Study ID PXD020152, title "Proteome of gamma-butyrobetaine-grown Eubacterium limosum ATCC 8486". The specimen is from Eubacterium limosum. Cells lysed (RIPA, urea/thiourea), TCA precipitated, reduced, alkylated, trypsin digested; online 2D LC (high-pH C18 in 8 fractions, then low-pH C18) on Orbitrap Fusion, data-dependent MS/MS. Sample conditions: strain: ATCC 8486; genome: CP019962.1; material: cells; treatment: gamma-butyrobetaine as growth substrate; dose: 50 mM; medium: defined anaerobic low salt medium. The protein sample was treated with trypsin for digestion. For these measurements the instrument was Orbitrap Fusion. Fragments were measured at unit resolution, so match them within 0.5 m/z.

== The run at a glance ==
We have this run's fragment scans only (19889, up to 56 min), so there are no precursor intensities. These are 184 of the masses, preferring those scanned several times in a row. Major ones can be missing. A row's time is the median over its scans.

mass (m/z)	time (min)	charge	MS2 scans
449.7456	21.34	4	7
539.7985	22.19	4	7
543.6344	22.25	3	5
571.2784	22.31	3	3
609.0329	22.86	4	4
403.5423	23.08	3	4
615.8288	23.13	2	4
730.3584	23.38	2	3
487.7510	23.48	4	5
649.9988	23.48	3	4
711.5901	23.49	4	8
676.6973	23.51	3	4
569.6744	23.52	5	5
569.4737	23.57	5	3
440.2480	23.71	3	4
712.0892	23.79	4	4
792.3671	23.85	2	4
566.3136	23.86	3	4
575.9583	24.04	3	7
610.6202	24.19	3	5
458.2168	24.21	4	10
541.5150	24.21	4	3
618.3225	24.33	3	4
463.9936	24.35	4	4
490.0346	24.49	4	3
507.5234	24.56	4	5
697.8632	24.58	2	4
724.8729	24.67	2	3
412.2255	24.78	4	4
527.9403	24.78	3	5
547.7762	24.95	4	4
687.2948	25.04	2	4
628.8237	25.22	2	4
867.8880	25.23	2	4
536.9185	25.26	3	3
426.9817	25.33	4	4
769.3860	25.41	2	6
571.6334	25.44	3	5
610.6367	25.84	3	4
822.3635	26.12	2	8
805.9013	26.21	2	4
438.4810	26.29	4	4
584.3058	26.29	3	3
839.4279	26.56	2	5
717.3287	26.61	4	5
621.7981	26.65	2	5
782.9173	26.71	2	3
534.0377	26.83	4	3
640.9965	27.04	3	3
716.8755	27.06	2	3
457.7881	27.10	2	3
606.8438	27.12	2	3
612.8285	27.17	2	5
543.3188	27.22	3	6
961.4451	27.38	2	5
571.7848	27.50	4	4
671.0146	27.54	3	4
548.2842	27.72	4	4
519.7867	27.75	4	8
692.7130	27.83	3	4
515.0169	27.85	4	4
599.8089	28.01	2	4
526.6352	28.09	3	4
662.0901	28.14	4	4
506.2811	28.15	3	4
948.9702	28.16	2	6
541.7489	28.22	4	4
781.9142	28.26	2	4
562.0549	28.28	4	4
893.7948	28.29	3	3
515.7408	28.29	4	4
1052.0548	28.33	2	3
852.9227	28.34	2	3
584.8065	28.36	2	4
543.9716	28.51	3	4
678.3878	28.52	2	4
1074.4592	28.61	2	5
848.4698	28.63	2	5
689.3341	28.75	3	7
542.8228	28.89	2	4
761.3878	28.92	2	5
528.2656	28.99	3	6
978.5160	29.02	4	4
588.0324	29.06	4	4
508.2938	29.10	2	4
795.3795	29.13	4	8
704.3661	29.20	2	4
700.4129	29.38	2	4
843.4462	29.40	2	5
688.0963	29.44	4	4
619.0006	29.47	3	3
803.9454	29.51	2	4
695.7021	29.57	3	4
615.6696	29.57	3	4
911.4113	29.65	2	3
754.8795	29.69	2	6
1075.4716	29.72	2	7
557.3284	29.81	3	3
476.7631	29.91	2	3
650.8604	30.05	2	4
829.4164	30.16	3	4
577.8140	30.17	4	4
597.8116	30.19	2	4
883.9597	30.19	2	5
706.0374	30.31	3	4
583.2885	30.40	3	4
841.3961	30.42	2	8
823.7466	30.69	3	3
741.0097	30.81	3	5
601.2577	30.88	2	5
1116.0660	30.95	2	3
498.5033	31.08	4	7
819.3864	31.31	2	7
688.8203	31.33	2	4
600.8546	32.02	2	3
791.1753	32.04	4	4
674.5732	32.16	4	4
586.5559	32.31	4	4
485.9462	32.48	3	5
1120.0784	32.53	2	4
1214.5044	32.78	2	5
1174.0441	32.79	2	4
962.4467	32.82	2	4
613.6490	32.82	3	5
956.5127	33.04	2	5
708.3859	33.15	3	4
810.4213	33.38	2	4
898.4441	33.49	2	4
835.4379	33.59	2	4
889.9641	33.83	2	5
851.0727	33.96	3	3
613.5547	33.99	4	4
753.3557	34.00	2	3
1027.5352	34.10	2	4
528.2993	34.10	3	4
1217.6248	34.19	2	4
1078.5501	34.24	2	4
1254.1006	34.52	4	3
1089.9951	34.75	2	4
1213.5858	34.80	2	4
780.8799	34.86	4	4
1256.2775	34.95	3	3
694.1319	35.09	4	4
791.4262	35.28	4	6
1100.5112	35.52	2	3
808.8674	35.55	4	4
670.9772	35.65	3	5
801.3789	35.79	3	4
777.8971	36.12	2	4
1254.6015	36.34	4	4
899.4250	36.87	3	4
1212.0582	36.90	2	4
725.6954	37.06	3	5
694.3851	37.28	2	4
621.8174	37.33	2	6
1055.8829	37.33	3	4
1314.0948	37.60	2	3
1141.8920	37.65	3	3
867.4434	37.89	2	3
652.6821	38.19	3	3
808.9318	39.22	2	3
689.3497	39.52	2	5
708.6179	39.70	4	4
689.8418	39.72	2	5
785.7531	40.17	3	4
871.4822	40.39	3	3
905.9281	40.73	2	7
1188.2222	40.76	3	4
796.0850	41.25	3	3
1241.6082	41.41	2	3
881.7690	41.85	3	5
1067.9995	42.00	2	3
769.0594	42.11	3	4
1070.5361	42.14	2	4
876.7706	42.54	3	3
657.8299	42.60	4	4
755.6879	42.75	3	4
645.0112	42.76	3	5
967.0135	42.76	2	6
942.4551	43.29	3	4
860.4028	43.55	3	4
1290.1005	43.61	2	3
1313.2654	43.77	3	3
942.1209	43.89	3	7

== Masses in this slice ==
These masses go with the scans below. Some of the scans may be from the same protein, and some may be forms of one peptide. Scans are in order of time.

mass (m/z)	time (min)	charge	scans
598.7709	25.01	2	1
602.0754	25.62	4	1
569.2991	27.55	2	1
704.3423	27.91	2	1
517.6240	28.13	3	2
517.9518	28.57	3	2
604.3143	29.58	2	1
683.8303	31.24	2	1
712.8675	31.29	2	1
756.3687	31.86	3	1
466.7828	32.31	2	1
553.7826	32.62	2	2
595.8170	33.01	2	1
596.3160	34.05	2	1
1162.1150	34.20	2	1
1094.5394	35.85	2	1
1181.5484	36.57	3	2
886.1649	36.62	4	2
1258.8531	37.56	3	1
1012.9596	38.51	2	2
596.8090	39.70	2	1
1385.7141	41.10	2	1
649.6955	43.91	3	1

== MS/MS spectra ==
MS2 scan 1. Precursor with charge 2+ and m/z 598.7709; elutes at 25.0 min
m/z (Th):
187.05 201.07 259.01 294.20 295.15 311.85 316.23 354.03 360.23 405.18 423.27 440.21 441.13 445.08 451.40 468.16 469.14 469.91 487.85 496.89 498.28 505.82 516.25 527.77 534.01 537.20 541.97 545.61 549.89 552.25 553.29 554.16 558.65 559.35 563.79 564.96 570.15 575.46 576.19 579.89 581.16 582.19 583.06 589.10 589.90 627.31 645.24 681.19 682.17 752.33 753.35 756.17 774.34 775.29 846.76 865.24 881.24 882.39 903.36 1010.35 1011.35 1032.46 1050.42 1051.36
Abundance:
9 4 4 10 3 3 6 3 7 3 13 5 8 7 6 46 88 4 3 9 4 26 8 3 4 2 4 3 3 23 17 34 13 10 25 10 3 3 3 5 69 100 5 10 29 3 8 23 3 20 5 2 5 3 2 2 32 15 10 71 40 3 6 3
Shortlist:
- SVEEAEEEFK: 99%
Explained peaks: b2 = 187.05 | y2 = 294.20 | b3 = 316.23 | y3-H2O = 405.18 | y3 = 423.27 | y7^2 = 441.13 | b4 = 445.08 | y8-H2O^2 = 496.89 | b5-H2O = 498.28 | y8^2 = 505.82 | b5 = 516.25 | y4 = 552.25 | parent-H2O^2 = 589.90 | b6-H2O = 627.31 | b6 = 645.24 | y5 = 681.19 | y5 M+1 = 682.17 | y6 = 752.33 | y6 M+1 = 753.35 | b7 = 774.34 | b7 M+1 = 775.29 | y7 = 881.24 | y7 M+1 = 882.39 | b8 = 903.36 | y8 = 1010.35 | y8 M+1 = 1011.35 | b9-H2O = 1032.46 | b9 = 1050.42 | b9 M+1 = 1051.36

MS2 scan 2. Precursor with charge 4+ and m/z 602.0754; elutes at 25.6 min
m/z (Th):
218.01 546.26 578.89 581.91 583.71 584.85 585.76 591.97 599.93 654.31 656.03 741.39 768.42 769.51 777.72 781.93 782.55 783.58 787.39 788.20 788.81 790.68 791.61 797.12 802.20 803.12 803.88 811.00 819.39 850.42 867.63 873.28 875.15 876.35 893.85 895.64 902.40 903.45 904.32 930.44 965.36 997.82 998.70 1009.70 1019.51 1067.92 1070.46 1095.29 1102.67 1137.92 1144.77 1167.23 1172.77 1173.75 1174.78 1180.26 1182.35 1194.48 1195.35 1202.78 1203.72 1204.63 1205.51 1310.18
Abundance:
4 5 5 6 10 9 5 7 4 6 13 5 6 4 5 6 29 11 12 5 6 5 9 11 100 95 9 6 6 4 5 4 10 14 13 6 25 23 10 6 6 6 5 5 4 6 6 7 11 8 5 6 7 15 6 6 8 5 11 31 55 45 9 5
Shortlist: unknown

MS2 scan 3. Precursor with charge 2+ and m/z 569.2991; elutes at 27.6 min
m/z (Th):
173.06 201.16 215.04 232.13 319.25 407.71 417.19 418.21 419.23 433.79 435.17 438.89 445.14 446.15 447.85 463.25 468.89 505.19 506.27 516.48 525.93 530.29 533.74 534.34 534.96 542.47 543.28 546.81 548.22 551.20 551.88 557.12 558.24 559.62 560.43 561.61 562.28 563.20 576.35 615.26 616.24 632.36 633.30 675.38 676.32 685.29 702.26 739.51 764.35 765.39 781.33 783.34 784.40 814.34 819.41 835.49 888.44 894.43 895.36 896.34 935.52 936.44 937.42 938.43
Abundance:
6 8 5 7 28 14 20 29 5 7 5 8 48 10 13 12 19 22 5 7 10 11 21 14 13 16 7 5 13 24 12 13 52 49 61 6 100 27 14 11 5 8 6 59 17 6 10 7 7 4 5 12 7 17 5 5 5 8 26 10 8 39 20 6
Shortlist:
- ELGYLGSVSGR: 99%
Explained peaks: y2 = 232.13 | y3 = 319.25 | y4 = 418.21 | y4 M+1 = 419.23 | a4 = 435.17 | b4-H2O = 445.14 | b4-H2O M+1 = 446.15 | b4 = 463.25 | y5 = 505.19 | y5 M+1 = 506.27 | b5-H2O = 558.24 | parent-H2O^2 = 560.43 | y6 = 562.28 | y6 M+1 = 563.20 | b5 = 576.35 | b6-H2O = 615.26 | b6-H2O M+1 = 616.24 | y7 = 675.38 | y7 M+1 = 676.32 | b7-H2O = 702.26 | b8 = 819.41 | b9-H2O = 888.44 | y9 = 895.36 | y9 M+1 = 896.34

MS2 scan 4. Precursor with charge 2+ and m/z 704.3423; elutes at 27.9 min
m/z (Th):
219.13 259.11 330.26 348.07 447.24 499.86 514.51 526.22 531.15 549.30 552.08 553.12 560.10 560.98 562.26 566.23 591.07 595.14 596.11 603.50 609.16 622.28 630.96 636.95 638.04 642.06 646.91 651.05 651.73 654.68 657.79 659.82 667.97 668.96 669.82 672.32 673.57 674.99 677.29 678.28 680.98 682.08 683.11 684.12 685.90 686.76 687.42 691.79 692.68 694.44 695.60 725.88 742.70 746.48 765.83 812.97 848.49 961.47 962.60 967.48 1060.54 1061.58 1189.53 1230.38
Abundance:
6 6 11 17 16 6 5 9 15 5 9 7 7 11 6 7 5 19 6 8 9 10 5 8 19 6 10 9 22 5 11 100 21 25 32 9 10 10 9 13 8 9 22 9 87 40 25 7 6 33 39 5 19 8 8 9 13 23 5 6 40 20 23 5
Shortlist:
- HNAPEAEVIVEEA: 99%
Explained peaks: y2 = 219.13 | y3 = 348.07 | y4 = 447.24 | b5-H2O = 531.15 | b5 = 549.30 | y5 = 560.10 | b12^2 = 659.82 | parent-H2O^2 = 695.60 | b8 = 848.49 | b9 = 961.47 | b9 M+1 = 962.60 | b10 = 1060.54 | b10 M+1 = 1061.58 | b11 = 1189.53

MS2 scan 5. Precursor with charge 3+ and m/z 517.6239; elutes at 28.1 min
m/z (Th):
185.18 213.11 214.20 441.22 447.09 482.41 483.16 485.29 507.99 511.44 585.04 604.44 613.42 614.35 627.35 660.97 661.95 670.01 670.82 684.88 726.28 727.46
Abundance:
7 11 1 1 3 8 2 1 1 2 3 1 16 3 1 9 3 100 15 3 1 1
Shortlist:
- VIIGTVNGDLHDIGK: 90%
Explained peaks: a2 = 185.18 | b2 = 213.11 | y13^3 = 447.09 | y11^2 = 585.04 | y12^2 = 613.42 | y13-H2O^2 = 660.97 | y13^2 = 670.01

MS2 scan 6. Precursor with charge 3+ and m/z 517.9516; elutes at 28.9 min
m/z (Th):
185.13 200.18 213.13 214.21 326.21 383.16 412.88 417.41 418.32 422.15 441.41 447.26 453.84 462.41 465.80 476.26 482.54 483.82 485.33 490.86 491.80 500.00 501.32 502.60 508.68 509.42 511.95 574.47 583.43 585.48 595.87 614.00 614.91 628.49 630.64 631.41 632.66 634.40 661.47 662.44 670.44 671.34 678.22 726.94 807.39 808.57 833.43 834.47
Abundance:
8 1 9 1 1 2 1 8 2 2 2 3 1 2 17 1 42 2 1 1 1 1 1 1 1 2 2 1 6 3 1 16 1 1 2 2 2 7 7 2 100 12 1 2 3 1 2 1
Against scan 5, the neutral mass is about 0.98 Da heavier. Shared peaks include that scan's b2, y11^2, y13^2 and y13^3.
Shortlist:
- VIIGTVN(deam)GDLHDIGK: 60%
Explained peaks: a2 = 185.13 | b2 = 213.13 | y13^3 = 447.26 | b6 = 583.43 | y11^2 = 585.48 | y12^2 = 614.00 | y13-H2O^2 = 661.47 | y13^2 = 670.44

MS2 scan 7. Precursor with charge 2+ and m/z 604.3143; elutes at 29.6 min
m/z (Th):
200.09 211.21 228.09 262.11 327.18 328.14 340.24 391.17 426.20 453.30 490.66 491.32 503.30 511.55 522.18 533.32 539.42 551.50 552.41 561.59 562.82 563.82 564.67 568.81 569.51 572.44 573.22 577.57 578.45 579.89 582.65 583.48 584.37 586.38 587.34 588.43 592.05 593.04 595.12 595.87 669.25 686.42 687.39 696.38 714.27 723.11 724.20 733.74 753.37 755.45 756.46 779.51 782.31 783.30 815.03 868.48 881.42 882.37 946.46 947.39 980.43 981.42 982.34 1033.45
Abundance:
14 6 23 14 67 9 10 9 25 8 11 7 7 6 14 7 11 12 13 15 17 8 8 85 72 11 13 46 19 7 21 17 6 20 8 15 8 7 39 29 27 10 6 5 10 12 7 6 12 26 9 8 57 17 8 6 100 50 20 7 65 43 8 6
Shortlist:
- NLVVLM(ox)MESR: 95%
Explained peaks: a2 = 200.09 | b2-NH3 = 211.21 | b2 = 228.09 | y2 = 262.11 | b3 = 327.18 | y3 = 391.17 | b4 = 426.20 | y8^2 = 490.66 | y4 = 522.18 | b5 = 539.42 | parent-H2O^2 = 595.12 | y5 = 669.25 | b6 = 686.42 | b6 M+1 = 687.39 | y6 = 782.31 | y6 M+1 = 783.30 | y7 = 881.42 | y7 M+1 = 882.37 | b8 = 946.46 | b8 M+1 = 947.39 | y8 = 980.43 | y8 M+1 = 981.42 | b9 = 1033.45

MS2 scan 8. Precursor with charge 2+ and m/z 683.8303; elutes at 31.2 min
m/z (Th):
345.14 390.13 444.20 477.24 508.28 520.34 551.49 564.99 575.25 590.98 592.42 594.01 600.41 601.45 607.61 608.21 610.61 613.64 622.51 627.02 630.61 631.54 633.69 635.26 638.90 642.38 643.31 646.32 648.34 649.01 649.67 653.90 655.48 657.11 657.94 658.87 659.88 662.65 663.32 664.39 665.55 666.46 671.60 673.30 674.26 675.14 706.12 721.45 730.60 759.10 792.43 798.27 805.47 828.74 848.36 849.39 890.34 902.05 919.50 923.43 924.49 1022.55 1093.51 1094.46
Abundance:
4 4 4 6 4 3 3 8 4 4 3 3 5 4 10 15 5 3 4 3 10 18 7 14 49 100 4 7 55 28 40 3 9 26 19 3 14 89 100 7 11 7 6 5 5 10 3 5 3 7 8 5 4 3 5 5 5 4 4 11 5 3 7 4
Shortlist:
- LC(cam)AVMALMSNEK: 90%
Explained peaks: b3 = 345.14 | y3 = 390.13 | b4 = 444.20 | y4 = 477.24 | b5 = 575.25 | y5 = 608.21 | b6 = 646.32 | y7 = 792.43 | b8 = 890.34 | y8 = 923.43 | y8 M+1 = 924.49 | y9 = 1022.55 | y10 = 1093.51 | y10 M+1 = 1094.46

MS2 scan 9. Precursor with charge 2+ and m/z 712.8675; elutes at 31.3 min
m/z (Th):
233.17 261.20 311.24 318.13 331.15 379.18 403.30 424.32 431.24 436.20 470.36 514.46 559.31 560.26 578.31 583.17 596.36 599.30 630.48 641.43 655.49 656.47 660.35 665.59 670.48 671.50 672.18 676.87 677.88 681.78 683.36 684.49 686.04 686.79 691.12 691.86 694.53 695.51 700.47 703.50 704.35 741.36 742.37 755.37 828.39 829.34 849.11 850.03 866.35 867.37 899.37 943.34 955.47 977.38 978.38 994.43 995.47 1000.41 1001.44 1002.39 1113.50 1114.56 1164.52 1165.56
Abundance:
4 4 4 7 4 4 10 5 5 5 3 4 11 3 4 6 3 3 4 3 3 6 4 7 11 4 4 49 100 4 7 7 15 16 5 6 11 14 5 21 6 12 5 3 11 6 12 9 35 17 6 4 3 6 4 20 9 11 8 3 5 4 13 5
Shortlist:
- IFGIQPVAEYC(cam)K: 99%
Explained peaks: a2 = 233.17 | b2 = 261.20 | b3 = 318.13 | a4 = 403.30 | b4 = 431.24 | b5 = 559.31 | b5 M+1 = 560.26 | y4 = 599.30 | b7 = 755.37 | y7 = 866.35 | y7 M+1 = 867.37 | b9 = 955.47 | y8-NH3 = 977.38 | y8-NH3 M+1 = 978.38 | y8 = 994.43 | y8 M+1 = 995.47 | y10 = 1164.52 | y10 M+1 = 1165.56

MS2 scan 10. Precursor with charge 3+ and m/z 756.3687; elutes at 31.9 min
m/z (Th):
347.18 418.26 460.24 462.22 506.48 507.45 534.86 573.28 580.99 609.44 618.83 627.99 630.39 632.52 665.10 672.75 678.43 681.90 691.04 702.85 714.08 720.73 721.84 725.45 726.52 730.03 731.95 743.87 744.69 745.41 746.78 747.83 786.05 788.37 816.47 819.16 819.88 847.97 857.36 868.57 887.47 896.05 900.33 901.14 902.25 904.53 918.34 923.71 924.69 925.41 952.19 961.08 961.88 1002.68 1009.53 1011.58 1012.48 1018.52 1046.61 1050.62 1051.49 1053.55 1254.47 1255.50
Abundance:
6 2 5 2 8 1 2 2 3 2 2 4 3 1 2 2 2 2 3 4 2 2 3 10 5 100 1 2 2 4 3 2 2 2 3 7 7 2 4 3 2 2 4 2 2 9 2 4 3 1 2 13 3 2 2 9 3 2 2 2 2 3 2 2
Shortlist: none found

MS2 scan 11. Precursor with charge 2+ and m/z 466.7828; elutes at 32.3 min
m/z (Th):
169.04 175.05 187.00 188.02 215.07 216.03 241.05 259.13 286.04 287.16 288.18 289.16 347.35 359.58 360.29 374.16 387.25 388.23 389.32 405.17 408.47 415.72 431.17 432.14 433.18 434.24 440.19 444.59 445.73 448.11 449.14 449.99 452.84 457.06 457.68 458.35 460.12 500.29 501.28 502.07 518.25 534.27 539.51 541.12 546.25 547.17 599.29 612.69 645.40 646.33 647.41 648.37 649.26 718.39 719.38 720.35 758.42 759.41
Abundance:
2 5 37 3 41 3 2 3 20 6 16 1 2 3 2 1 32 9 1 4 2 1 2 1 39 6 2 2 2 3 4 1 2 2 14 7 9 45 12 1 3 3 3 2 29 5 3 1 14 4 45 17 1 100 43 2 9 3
Shortlist:
- DVAFIVIR: 99%
Explained peaks: y1 = 175.05 | a2 = 187.00 | b2 = 215.07 | b3 = 286.04 | y2 = 288.18 | y3 = 387.25 | y3 M+1 = 388.23 | a4 = 405.17 | b4 = 433.18 | b4 M+1 = 434.24 | parent-H2O^2 = 457.68 | y4 = 500.29 | y4 M+1 = 501.28 | a5 = 518.25 | b5 = 546.25 | b5 M+1 = 547.17 | b6 = 645.40 | b6 M+1 = 646.33 | y5 = 647.41 | y5 M+1 = 648.37 | y6 = 718.39 | y6 M+1 = 719.38 | b7 = 758.42 | b7 M+1 = 759.41

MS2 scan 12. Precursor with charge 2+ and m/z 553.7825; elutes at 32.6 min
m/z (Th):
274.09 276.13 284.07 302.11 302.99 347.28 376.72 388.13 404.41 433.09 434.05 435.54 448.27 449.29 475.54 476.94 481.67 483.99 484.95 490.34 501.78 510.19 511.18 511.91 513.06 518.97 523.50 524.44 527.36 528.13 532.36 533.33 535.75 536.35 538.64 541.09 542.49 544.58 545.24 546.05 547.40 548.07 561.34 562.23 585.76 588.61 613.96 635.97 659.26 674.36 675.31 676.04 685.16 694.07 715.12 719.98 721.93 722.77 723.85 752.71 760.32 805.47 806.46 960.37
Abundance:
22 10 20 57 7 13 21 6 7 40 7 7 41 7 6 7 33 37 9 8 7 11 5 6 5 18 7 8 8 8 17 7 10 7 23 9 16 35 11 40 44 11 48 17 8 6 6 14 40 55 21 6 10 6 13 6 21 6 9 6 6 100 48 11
Shortlist:
- DWMLITAEK: 99%
Explained peaks: a2 = 274.09 | y2 = 276.13 | b2-H2O = 284.07 | b2 = 302.11 | y3 = 347.28 | b3 = 433.09 | b3 M+1 = 434.05 | y4 = 448.27 | y4 M+1 = 449.29 | parent-H2O^2 = 544.58 | b4 = 546.05 | y5 = 561.34 | y5 M+1 = 562.23 | b5 = 659.26 | y6 = 674.36 | y6 M+1 = 675.31 | b6 = 760.32 | y7 = 805.47 | y7 M+1 = 806.46 | b8 = 960.37

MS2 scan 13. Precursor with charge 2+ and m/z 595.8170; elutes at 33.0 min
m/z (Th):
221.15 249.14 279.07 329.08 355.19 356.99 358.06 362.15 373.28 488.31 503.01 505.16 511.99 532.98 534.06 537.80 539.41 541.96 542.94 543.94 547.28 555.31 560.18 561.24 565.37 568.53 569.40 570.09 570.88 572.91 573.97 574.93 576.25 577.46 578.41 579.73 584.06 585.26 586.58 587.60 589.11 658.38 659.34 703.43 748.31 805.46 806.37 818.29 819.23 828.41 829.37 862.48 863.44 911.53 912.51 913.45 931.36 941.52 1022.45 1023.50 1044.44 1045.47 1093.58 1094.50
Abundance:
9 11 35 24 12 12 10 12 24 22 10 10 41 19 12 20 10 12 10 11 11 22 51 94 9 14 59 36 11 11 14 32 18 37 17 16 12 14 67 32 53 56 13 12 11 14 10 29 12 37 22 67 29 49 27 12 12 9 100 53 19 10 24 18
Shortlist:
- PAC(cam)GFGIDLLK: 90%
Explained peaks: b3 = 329.08 | y3-H2O = 355.19 | y3 = 373.28 | y4 = 488.31 | a5 = 505.16 | y9^2 = 511.99 | y10^2 = 547.28 | parent-H2O^2 = 586.58 | y6 = 658.38 | y6 M+1 = 659.34 | b7 = 703.43 | y7 = 805.46 | b8 = 818.29 | b8 M+1 = 819.23 | y8 = 862.48 | y8 M+1 = 863.44 | b9 = 931.36 | y9 = 1022.45 | y9 M+1 = 1023.50 | b10 = 1044.44 | b10 M+1 = 1045.47 | y10 = 1093.58 | y10 M+1 = 1094.50

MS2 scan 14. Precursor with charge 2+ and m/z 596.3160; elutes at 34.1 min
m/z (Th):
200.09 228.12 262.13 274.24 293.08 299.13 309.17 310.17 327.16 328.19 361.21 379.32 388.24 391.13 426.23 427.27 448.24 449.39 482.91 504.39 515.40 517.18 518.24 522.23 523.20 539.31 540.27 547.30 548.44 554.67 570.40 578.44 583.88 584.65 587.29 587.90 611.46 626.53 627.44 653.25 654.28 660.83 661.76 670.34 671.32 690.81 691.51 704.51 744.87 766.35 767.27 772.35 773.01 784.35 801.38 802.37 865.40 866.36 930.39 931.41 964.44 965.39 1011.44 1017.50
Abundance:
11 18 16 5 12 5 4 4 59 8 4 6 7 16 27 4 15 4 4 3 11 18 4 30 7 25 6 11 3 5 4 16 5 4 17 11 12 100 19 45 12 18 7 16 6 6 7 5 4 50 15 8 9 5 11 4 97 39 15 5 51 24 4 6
Relative to scan 7, the neutral mass is about 16.00 Da lighter. The peaks in common include scan 7's b2, b3, b4, b5, y2, y3 and y4. Shifted by that mass: that scan's b6 to 670.34, b8 to 930.39, b9 to 1017.50, y5 to 653.25, y6 to 766.35.
Shortlist:
- NLVVLMMESR: 99%
Explained peaks: a2 = 200.09 | b2 = 228.12 | y2 = 262.13 | a3 = 299.13 | b3-H2O = 309.17 | b3 = 327.16 | y3 = 391.13 | b4 = 426.23 | b4 M+1 = 427.27 | y8^2 = 482.91 | y4 = 522.23 | y4 M+1 = 523.20 | b5 = 539.31 | b5 M+1 = 540.27 | parent-H2O^2 = 587.29 | y5 = 653.25 | y5 M+1 = 654.28 | b6 = 670.34 | b6 M+1 = 671.32 | y6 = 766.35 | y6 M+1 = 767.27 | b7-NH3 = 784.35 | b7 = 801.38 | b7 M+1 = 802.37 | y7 = 865.40 | y7 M+1 = 866.36 | b8 = 930.39 | b8 M+1 = 931.41 | y8 = 964.44 | y8 M+1 = 965.39 | b9 = 1017.50

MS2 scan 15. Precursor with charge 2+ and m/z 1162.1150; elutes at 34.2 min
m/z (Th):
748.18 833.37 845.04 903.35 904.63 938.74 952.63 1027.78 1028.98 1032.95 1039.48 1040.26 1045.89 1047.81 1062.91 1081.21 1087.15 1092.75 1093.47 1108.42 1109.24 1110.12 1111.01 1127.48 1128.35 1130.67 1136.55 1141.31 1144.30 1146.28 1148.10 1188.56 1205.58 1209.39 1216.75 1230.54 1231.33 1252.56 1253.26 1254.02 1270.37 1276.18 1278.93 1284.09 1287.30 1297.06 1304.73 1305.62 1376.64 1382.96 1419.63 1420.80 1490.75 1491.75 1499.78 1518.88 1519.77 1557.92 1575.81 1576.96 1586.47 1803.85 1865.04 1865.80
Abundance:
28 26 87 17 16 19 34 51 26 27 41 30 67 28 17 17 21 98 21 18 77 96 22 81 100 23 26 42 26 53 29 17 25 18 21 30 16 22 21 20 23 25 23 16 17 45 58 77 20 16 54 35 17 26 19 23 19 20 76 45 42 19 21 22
Shortlist:
- GYTVVDLGVDVKEDQFVQAIK: 99%
Explained peaks: b7 = 748.18 | y7 = 833.37 | y15^2 = 845.04 | b9 = 904.63 | y10-NH3 = 1188.56 | y10 = 1205.58 | y11 = 1304.73 | y12 = 1419.63 | y12 M+1 = 1420.80 | b14 = 1490.75 | y13 = 1518.88 | y13 M+1 = 1519.77 | y14 = 1575.81 | y14 M+1 = 1576.96 | y16 = 1803.85 | b17 = 1865.04

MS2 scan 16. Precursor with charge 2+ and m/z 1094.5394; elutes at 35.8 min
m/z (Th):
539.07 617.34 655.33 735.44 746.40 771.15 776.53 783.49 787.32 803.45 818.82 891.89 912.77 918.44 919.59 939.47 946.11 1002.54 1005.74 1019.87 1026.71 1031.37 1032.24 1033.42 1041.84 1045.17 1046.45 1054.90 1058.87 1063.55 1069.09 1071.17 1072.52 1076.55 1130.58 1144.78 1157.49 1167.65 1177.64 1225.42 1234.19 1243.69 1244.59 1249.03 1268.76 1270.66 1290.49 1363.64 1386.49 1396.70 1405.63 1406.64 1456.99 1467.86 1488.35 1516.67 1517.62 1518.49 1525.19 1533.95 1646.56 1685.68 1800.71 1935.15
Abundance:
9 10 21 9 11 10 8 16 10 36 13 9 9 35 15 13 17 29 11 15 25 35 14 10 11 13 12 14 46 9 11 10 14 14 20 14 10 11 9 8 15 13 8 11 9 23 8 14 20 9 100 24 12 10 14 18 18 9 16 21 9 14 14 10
Shortlist:
- AILEDIQN(deam)C(cam)VLDGELDEIK: 99%
Explained peaks: y5 = 617.34 | b6 = 655.33 | y6 = 746.40 | b7 = 783.49 | y7 = 803.45 | y8 = 918.44 | y8 M+1 = 919.59 | y16^2 = 946.11 | y17^2 = 1002.54 | y9 = 1031.37 | y9 M+1 = 1032.24 | y18^2 = 1058.87 | y10 = 1130.58 | b10 = 1157.49 | b11 = 1270.66 | y11 = 1290.49 | y12 = 1405.63 | y12 M+1 = 1406.64 | y13-NH3 = 1516.67 | y13-NH3 M+1 = 1517.62

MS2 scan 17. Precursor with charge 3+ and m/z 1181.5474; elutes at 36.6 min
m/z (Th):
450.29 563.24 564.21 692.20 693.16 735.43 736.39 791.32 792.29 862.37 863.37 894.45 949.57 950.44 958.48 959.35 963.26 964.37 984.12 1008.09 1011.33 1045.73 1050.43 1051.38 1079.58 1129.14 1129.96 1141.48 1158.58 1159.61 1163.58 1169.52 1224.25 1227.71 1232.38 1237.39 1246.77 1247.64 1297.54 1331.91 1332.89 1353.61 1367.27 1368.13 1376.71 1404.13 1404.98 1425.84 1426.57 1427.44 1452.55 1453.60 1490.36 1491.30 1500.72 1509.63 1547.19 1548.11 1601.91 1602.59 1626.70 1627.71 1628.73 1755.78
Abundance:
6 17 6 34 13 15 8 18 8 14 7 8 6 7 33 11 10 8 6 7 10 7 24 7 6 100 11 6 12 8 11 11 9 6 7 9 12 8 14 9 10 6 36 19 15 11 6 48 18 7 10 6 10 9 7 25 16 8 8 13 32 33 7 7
Shortlist:
- IIIGGAPISQ(deam)EFADDVGADGYSEDASTAVELC(cam)DR: 85%
Explained peaks: y3 = 450.29 | y4 = 563.24 | y4 M+1 = 564.21 | y5 = 692.20 | y5 M+1 = 693.16 | b8 = 735.43 | b8 M+1 = 736.39 | y6 = 791.32 | y6 M+1 = 792.29 | y7 = 862.37 | y7 M+1 = 863.37 | y16^2 = 894.45 | y18-H2O^2 = 949.57 | y18^2 = 958.48 | y19^2 = 1008.09 | y9 = 1050.43 | y9 M+1 = 1051.38 | y22^2 = 1158.58 | b12 = 1227.71 | b28^2 = 1376.71 | b29^2 = 1425.84 | y13 = 1452.55 | y13 M+1 = 1453.60 | y28^2 = 1509.63 | b31^2 = 1547.19 | y31^2 = 1602.59 | b18 = 1755.78

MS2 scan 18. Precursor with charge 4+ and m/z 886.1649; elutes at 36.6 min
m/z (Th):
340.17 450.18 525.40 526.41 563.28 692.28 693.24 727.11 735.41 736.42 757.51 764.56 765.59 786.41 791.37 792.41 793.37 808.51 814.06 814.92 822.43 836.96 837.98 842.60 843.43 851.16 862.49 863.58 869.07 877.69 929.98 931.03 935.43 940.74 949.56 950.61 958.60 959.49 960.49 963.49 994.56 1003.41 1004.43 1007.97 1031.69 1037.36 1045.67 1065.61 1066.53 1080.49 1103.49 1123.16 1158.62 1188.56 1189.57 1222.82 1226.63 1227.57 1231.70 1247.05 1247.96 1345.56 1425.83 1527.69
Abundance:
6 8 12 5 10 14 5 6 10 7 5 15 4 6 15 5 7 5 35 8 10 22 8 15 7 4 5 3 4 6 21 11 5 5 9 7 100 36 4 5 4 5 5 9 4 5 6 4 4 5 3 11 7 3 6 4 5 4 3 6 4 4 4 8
Compared with scan 17, this peptide measures about 0.99 Da lighter. The peaks in common include scan 17's y3, y4, y5, y6, y7, y18^2, y19^2 and y22^2.
Shortlist:
- IIIGGAPISQEFADDVGADGYSEDASTAVELC(cam)DR: 99%
Explained peaks: b3 = 340.17 | y3 = 450.18 | b6 = 525.40 | b6 M+1 = 526.41 | y4 = 563.28 | y5 = 692.28 | y5 M+1 = 693.24 | b8 = 735.41 | b15^2 = 764.56 | y6 = 791.37 | y6 M+1 = 792.41 | y14^2 = 808.51 | b16^2 = 814.06 | b9 = 822.43 | y15^2 = 836.96 | b17^2 = 842.60 | y7 = 862.49 | b18-H2O^2 = 869.07 | y17^2 = 929.98 | b19^2 = 935.43 | y18-H2O^2 = 949.56 | y18^2 = 958.60 | y8 = 963.49 | y19^2 = 1007.97 | b21^2 = 1045.67 | y20^2 = 1065.61 | y10-H2O = 1103.49 | y21^2 = 1123.16 | y22^2 = 1158.62 | b12 = 1226.63 | b12 M+1 = 1227.57 | b29^2 = 1425.83 | b15 = 1527.69

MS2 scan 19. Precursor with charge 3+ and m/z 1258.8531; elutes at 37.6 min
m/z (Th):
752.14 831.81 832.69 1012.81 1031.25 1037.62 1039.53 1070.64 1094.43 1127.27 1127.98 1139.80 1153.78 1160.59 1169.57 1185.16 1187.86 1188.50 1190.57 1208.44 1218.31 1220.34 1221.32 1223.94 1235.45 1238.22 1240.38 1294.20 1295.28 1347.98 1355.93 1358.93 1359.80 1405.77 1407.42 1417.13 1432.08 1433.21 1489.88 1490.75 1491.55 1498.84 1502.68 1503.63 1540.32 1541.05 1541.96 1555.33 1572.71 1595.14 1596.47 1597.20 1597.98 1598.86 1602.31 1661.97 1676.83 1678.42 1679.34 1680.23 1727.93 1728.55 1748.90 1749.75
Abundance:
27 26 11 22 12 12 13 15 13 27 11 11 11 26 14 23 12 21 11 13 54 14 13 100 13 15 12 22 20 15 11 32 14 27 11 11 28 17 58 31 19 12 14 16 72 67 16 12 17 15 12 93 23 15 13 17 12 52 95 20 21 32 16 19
Shortlist:
- C(cam)GTVYITDFEAFDDDDVFC(cam)PEC(cam)GEQFHLEEK isolated at M+2: 80%
- C(cam)GTVYITDFEAFDDDDVFC(cam)PEC(cam)GEQ(deam)FHLEEK isolated at M+1: 20%
A deamidated peptide is hard to tell from a heavier isotope of the unmodified one.
Explained peaks under the best match: y18^3 or y12^2 = 752.14 | y13^2 = 831.81 | y16^2 = 1012.81 | b9-H2O = 1039.53 | y19^2 = 1185.16 | y21^2 = 1294.20 | y22^2 = 1358.93 | y11 = 1405.77 | y23^2 = 1432.08 | y24^2 = 1489.88 | y12 = 1502.68 | y12 M+1 = 1503.63 | y25^2 = 1540.32 | y27^2 = 1678.42 | y28^2 = 1727.93 | b15 = 1749.75

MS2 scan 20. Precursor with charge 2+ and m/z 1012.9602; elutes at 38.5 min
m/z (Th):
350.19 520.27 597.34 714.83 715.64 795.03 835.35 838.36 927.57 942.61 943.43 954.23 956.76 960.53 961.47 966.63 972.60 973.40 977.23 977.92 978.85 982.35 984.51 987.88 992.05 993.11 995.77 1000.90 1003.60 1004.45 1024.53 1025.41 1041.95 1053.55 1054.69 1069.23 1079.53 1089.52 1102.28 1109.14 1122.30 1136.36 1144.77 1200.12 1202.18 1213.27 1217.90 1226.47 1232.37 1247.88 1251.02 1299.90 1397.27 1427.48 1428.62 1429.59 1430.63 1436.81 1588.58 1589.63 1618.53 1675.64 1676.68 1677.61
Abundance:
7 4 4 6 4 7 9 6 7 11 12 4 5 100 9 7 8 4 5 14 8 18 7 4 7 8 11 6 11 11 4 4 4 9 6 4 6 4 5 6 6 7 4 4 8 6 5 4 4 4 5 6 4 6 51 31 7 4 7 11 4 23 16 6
Shortlist:
- YWSC(cam)PDYAFDEALFLK: 99%
Explained peaks: b2 = 350.19 | y4 = 520.27 | y12^2 = 714.83 | y7 = 835.35 | y14^2 = 838.36 | b7-H2O = 954.23 | y8 = 982.35 | parent-H2O^2 = 1003.60 | y9 = 1053.55 | y9 M+1 = 1054.69 | y12 = 1428.62 | y12 M+1 = 1429.59 | y13 = 1588.58 | b13 = 1618.53 | y14 = 1675.64 | y14 M+1 = 1676.68

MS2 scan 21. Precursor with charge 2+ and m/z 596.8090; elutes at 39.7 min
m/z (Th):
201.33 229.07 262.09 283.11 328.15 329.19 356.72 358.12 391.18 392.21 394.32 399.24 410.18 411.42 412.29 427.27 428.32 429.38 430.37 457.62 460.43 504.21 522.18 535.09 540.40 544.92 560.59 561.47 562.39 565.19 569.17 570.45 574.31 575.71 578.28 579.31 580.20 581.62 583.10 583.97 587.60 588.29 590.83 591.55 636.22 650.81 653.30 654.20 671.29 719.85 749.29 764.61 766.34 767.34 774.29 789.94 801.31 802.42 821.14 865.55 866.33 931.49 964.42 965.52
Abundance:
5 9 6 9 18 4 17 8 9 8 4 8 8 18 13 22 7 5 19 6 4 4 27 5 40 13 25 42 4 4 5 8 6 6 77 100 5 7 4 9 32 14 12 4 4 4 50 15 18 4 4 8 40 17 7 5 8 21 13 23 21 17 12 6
Relative to scan 14, this peptide measures about 0.99 Da heavier. Shared peaks include that scan's y2, y3, y4, y5, y6, y7 and y8.
Shortlist:
- N(deam)LVVLMMESR: 95%
Explained peaks: b2 = 229.07 | y2 = 262.09 | b3 = 328.15 | y3 = 391.18 | a4 = 399.24 | b4-NH3 = 410.18 | b4 = 427.27 | b4 M+1 = 428.32 | y4-H2O = 504.21 | y4 = 522.18 | b5 = 540.40 | parent-H2O^2 = 587.60 | y5-NH3 = 636.22 | y5 = 653.30 | y5 M+1 = 654.20 | b6 = 671.29 | y6-NH3 = 749.29 | y6 = 766.34 | y6 M+1 = 767.34 | b7 = 802.42 | y7 = 865.55 | b8 = 931.49 | y8 = 964.42 | y8 M+1 = 965.52

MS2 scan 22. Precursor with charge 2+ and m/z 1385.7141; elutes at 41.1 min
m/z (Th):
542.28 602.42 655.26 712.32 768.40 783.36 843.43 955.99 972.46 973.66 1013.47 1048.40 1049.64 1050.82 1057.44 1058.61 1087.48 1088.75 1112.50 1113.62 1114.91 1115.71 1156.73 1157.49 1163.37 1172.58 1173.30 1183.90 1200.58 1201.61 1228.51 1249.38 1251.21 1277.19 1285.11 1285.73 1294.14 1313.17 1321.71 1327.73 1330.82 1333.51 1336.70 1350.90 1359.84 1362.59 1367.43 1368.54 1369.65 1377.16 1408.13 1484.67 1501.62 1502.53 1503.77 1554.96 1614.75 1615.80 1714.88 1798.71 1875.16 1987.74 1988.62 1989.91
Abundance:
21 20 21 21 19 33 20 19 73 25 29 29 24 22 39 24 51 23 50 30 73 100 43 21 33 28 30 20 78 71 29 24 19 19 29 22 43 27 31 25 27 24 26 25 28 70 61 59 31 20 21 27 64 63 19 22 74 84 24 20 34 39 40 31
Relative to scan 16, the neutral mass is about 582.35 Da heavier. Recurring here: that scan's b6 and b7. Shifted by that mass, divided by the ion's charge: that scan's y12 to 1987.74 (y17 here), y17^2 to 1294.14 (y22^2 here).
Shortlist:
- AILEDIQNC(cam)VLDGELDEIKDLVQK: 99%
Explained peaks: b5 = 542.28 | y5 = 602.42 | b6 = 655.26 | y6-H2O = 712.32 | b7 = 783.36 | y7 = 843.43 | y8 = 972.46 | y8 M+1 = 973.66 | b9 = 1057.44 | y9 = 1087.48 | y19^2 = 1114.91 | y20^2 = 1172.58 | y10 = 1200.58 | y10 M+1 = 1201.61 | y22^2 = 1294.14 | y13-NH3 = 1484.67 | y13 = 1501.62 | y13 M+1 = 1502.53 | y14 = 1614.75 | y14 M+1 = 1615.80 | b16 = 1798.71 | y17 = 1987.74 | y17 M+1 = 1988.62

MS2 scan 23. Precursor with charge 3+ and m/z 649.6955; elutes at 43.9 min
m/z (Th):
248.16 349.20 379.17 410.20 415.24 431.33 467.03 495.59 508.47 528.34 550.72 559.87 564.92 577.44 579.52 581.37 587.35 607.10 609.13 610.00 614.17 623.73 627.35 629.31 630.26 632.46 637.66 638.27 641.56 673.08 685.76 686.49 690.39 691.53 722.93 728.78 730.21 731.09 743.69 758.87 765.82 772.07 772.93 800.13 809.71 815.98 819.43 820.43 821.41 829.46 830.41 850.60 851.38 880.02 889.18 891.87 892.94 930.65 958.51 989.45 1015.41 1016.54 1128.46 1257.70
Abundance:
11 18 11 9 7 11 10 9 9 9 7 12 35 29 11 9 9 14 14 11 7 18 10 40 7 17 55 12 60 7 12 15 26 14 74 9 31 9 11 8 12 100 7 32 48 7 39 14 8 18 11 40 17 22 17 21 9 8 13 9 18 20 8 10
Shortlist:
- VAFIEGLVEGLELDLTTK: 99%
Explained peaks: y2 = 248.16 | y3 = 349.20 | y7^2 = 410.20 | b8^2 = 415.24 | b4 = 431.33 | y9^2 = 495.59 | b10^2 = 508.47 | y10-H2O^2 = 550.72 | y10^2 = 559.87 | b11^2 = 564.92 | y5 = 577.44 | b12^2 = 629.31 | y6 = 690.39 | y6 M+1 = 691.53 | b14^2 = 743.69 | y14^2 = 758.87 | b15^2 = 800.13 | y7 = 819.43 | y7 M+1 = 820.43 | b8 = 829.46 | b8 M+1 = 830.41 | b16^2 = 850.60 | y16-H2O^2 = 880.02 | y16^2 = 889.18 | b9 = 958.51 | y9 = 989.45 | b10 = 1015.41 | b11 = 1128.46 | b12 = 1257.70

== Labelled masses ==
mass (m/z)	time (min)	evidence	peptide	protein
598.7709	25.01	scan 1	SVEEAEEEFK	Filamentous hemagglutinin (A0AAC9W3P8)
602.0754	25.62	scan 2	not assigned	-
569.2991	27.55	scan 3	ELGYLGSVSGR	Flavin reductase family protein (A0ABT5UIG8)
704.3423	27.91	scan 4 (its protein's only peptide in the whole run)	HNAPEAEVIVEEA	YegP family protein (A0AAC9W206) (rests on one peptide)
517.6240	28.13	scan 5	VIIGTVNGDLHDIGK	Methyltransferase (A0AAC9QX04)
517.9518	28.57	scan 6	VIIGTVN(deam)GDLHDIGK (uncertain)	Methyltransferase (A0AAC9QX04), if the peptide is right
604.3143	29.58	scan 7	NLVVLM(ox)MESR	Methyltransferase (A0AAC9QX04)
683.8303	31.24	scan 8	LC(cam)AVMALMSNEK	Filamentous hemagglutinin (A0AAC9W3P8)
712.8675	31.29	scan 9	IFGIQPVAEYC(cam)K	Filamentous hemagglutinin (A0AAC9W3P8)
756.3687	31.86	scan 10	not assigned	-
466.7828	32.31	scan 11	DVAFIVIR	Flavin reductase family protein (A0ABT5UIG8)
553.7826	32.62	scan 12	DWMLITAEK	Flavin reductase family protein (A0ABT5UIG8)
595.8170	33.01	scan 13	PAC(cam)GFGIDLLK	-
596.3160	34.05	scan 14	NLVVLMMESR	Methyltransferase (A0AAC9QX04)
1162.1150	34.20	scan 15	GYTVVDLGVDVKEDQFVQAIK	Methyltransferase (A0AAC9QX04)
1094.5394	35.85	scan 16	AILEDIQN(deam)C(cam)VLDGELDEIK	Methyltransferase (A0AAC9QX04)
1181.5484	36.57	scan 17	IIIGGAPISQ(deam)EFADDVGADGYSEDASTAVELC(cam)DR	Methyltransferase (A0AAC9QX04)
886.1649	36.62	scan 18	IIIGGAPISQEFADDVGADGYSEDASTAVELC(cam)DR	Methyltransferase (A0AAC9QX04)
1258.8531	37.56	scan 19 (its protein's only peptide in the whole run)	C(cam)GTVYITDFEAFDDDDVFC(cam)PEC(cam)GEQFHLEEK isolated at M+2 (uncertain)	Transcriptional regulator (A0ABT5UKZ1) (rests on one peptide)
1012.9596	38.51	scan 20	YWSC(cam)PDYAFDEALFLK	Filamentous hemagglutinin (A0AAC9W3P8)
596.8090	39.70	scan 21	N(deam)LVVLMMESR	Methyltransferase (A0AAC9QX04)
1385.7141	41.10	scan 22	AILEDIQNC(cam)VLDGELDEIKDLVQK	Methyltransferase (A0AAC9QX04)
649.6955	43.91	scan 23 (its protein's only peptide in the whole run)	VAFIEGLVEGLELDLTTK	Transcriptional regulator (A0ABT5UKZ1) (rests on one peptide)

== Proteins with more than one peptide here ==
- Scans 1, 8, 9 and 20: 4 peptides of Filamentous hemagglutinin (B2M23_11435, A0AAC9W3P8). These scans cover residues 40-55, 77-88, 179-190 and 339-348 of its 509 residues.
- Scans 3, 11 and 12: 3 peptides of Flavin reductase family protein (PTZ04_00265, A0ABT5UIG8). These scans cover residues 23-31, 52-59 and 86-96 of its 170 residues.
- Scans 5, 7, 14, 15, 16, 17, 18, 21 and 22: 6 peptides of Methyltransferase (B2M23_16855, A0AAC9QX04). These scans cover residues 2-25, 91-136 and 174-207 of its 211 residues. Scan 6 may belong here too.
- Scans 19 and 23: 2 peptides of Transcriptional regulator (PTZ04_04810, A0ABT5UKZ1). These scans cover residues 10-27 and 105-135 of its 153 residues.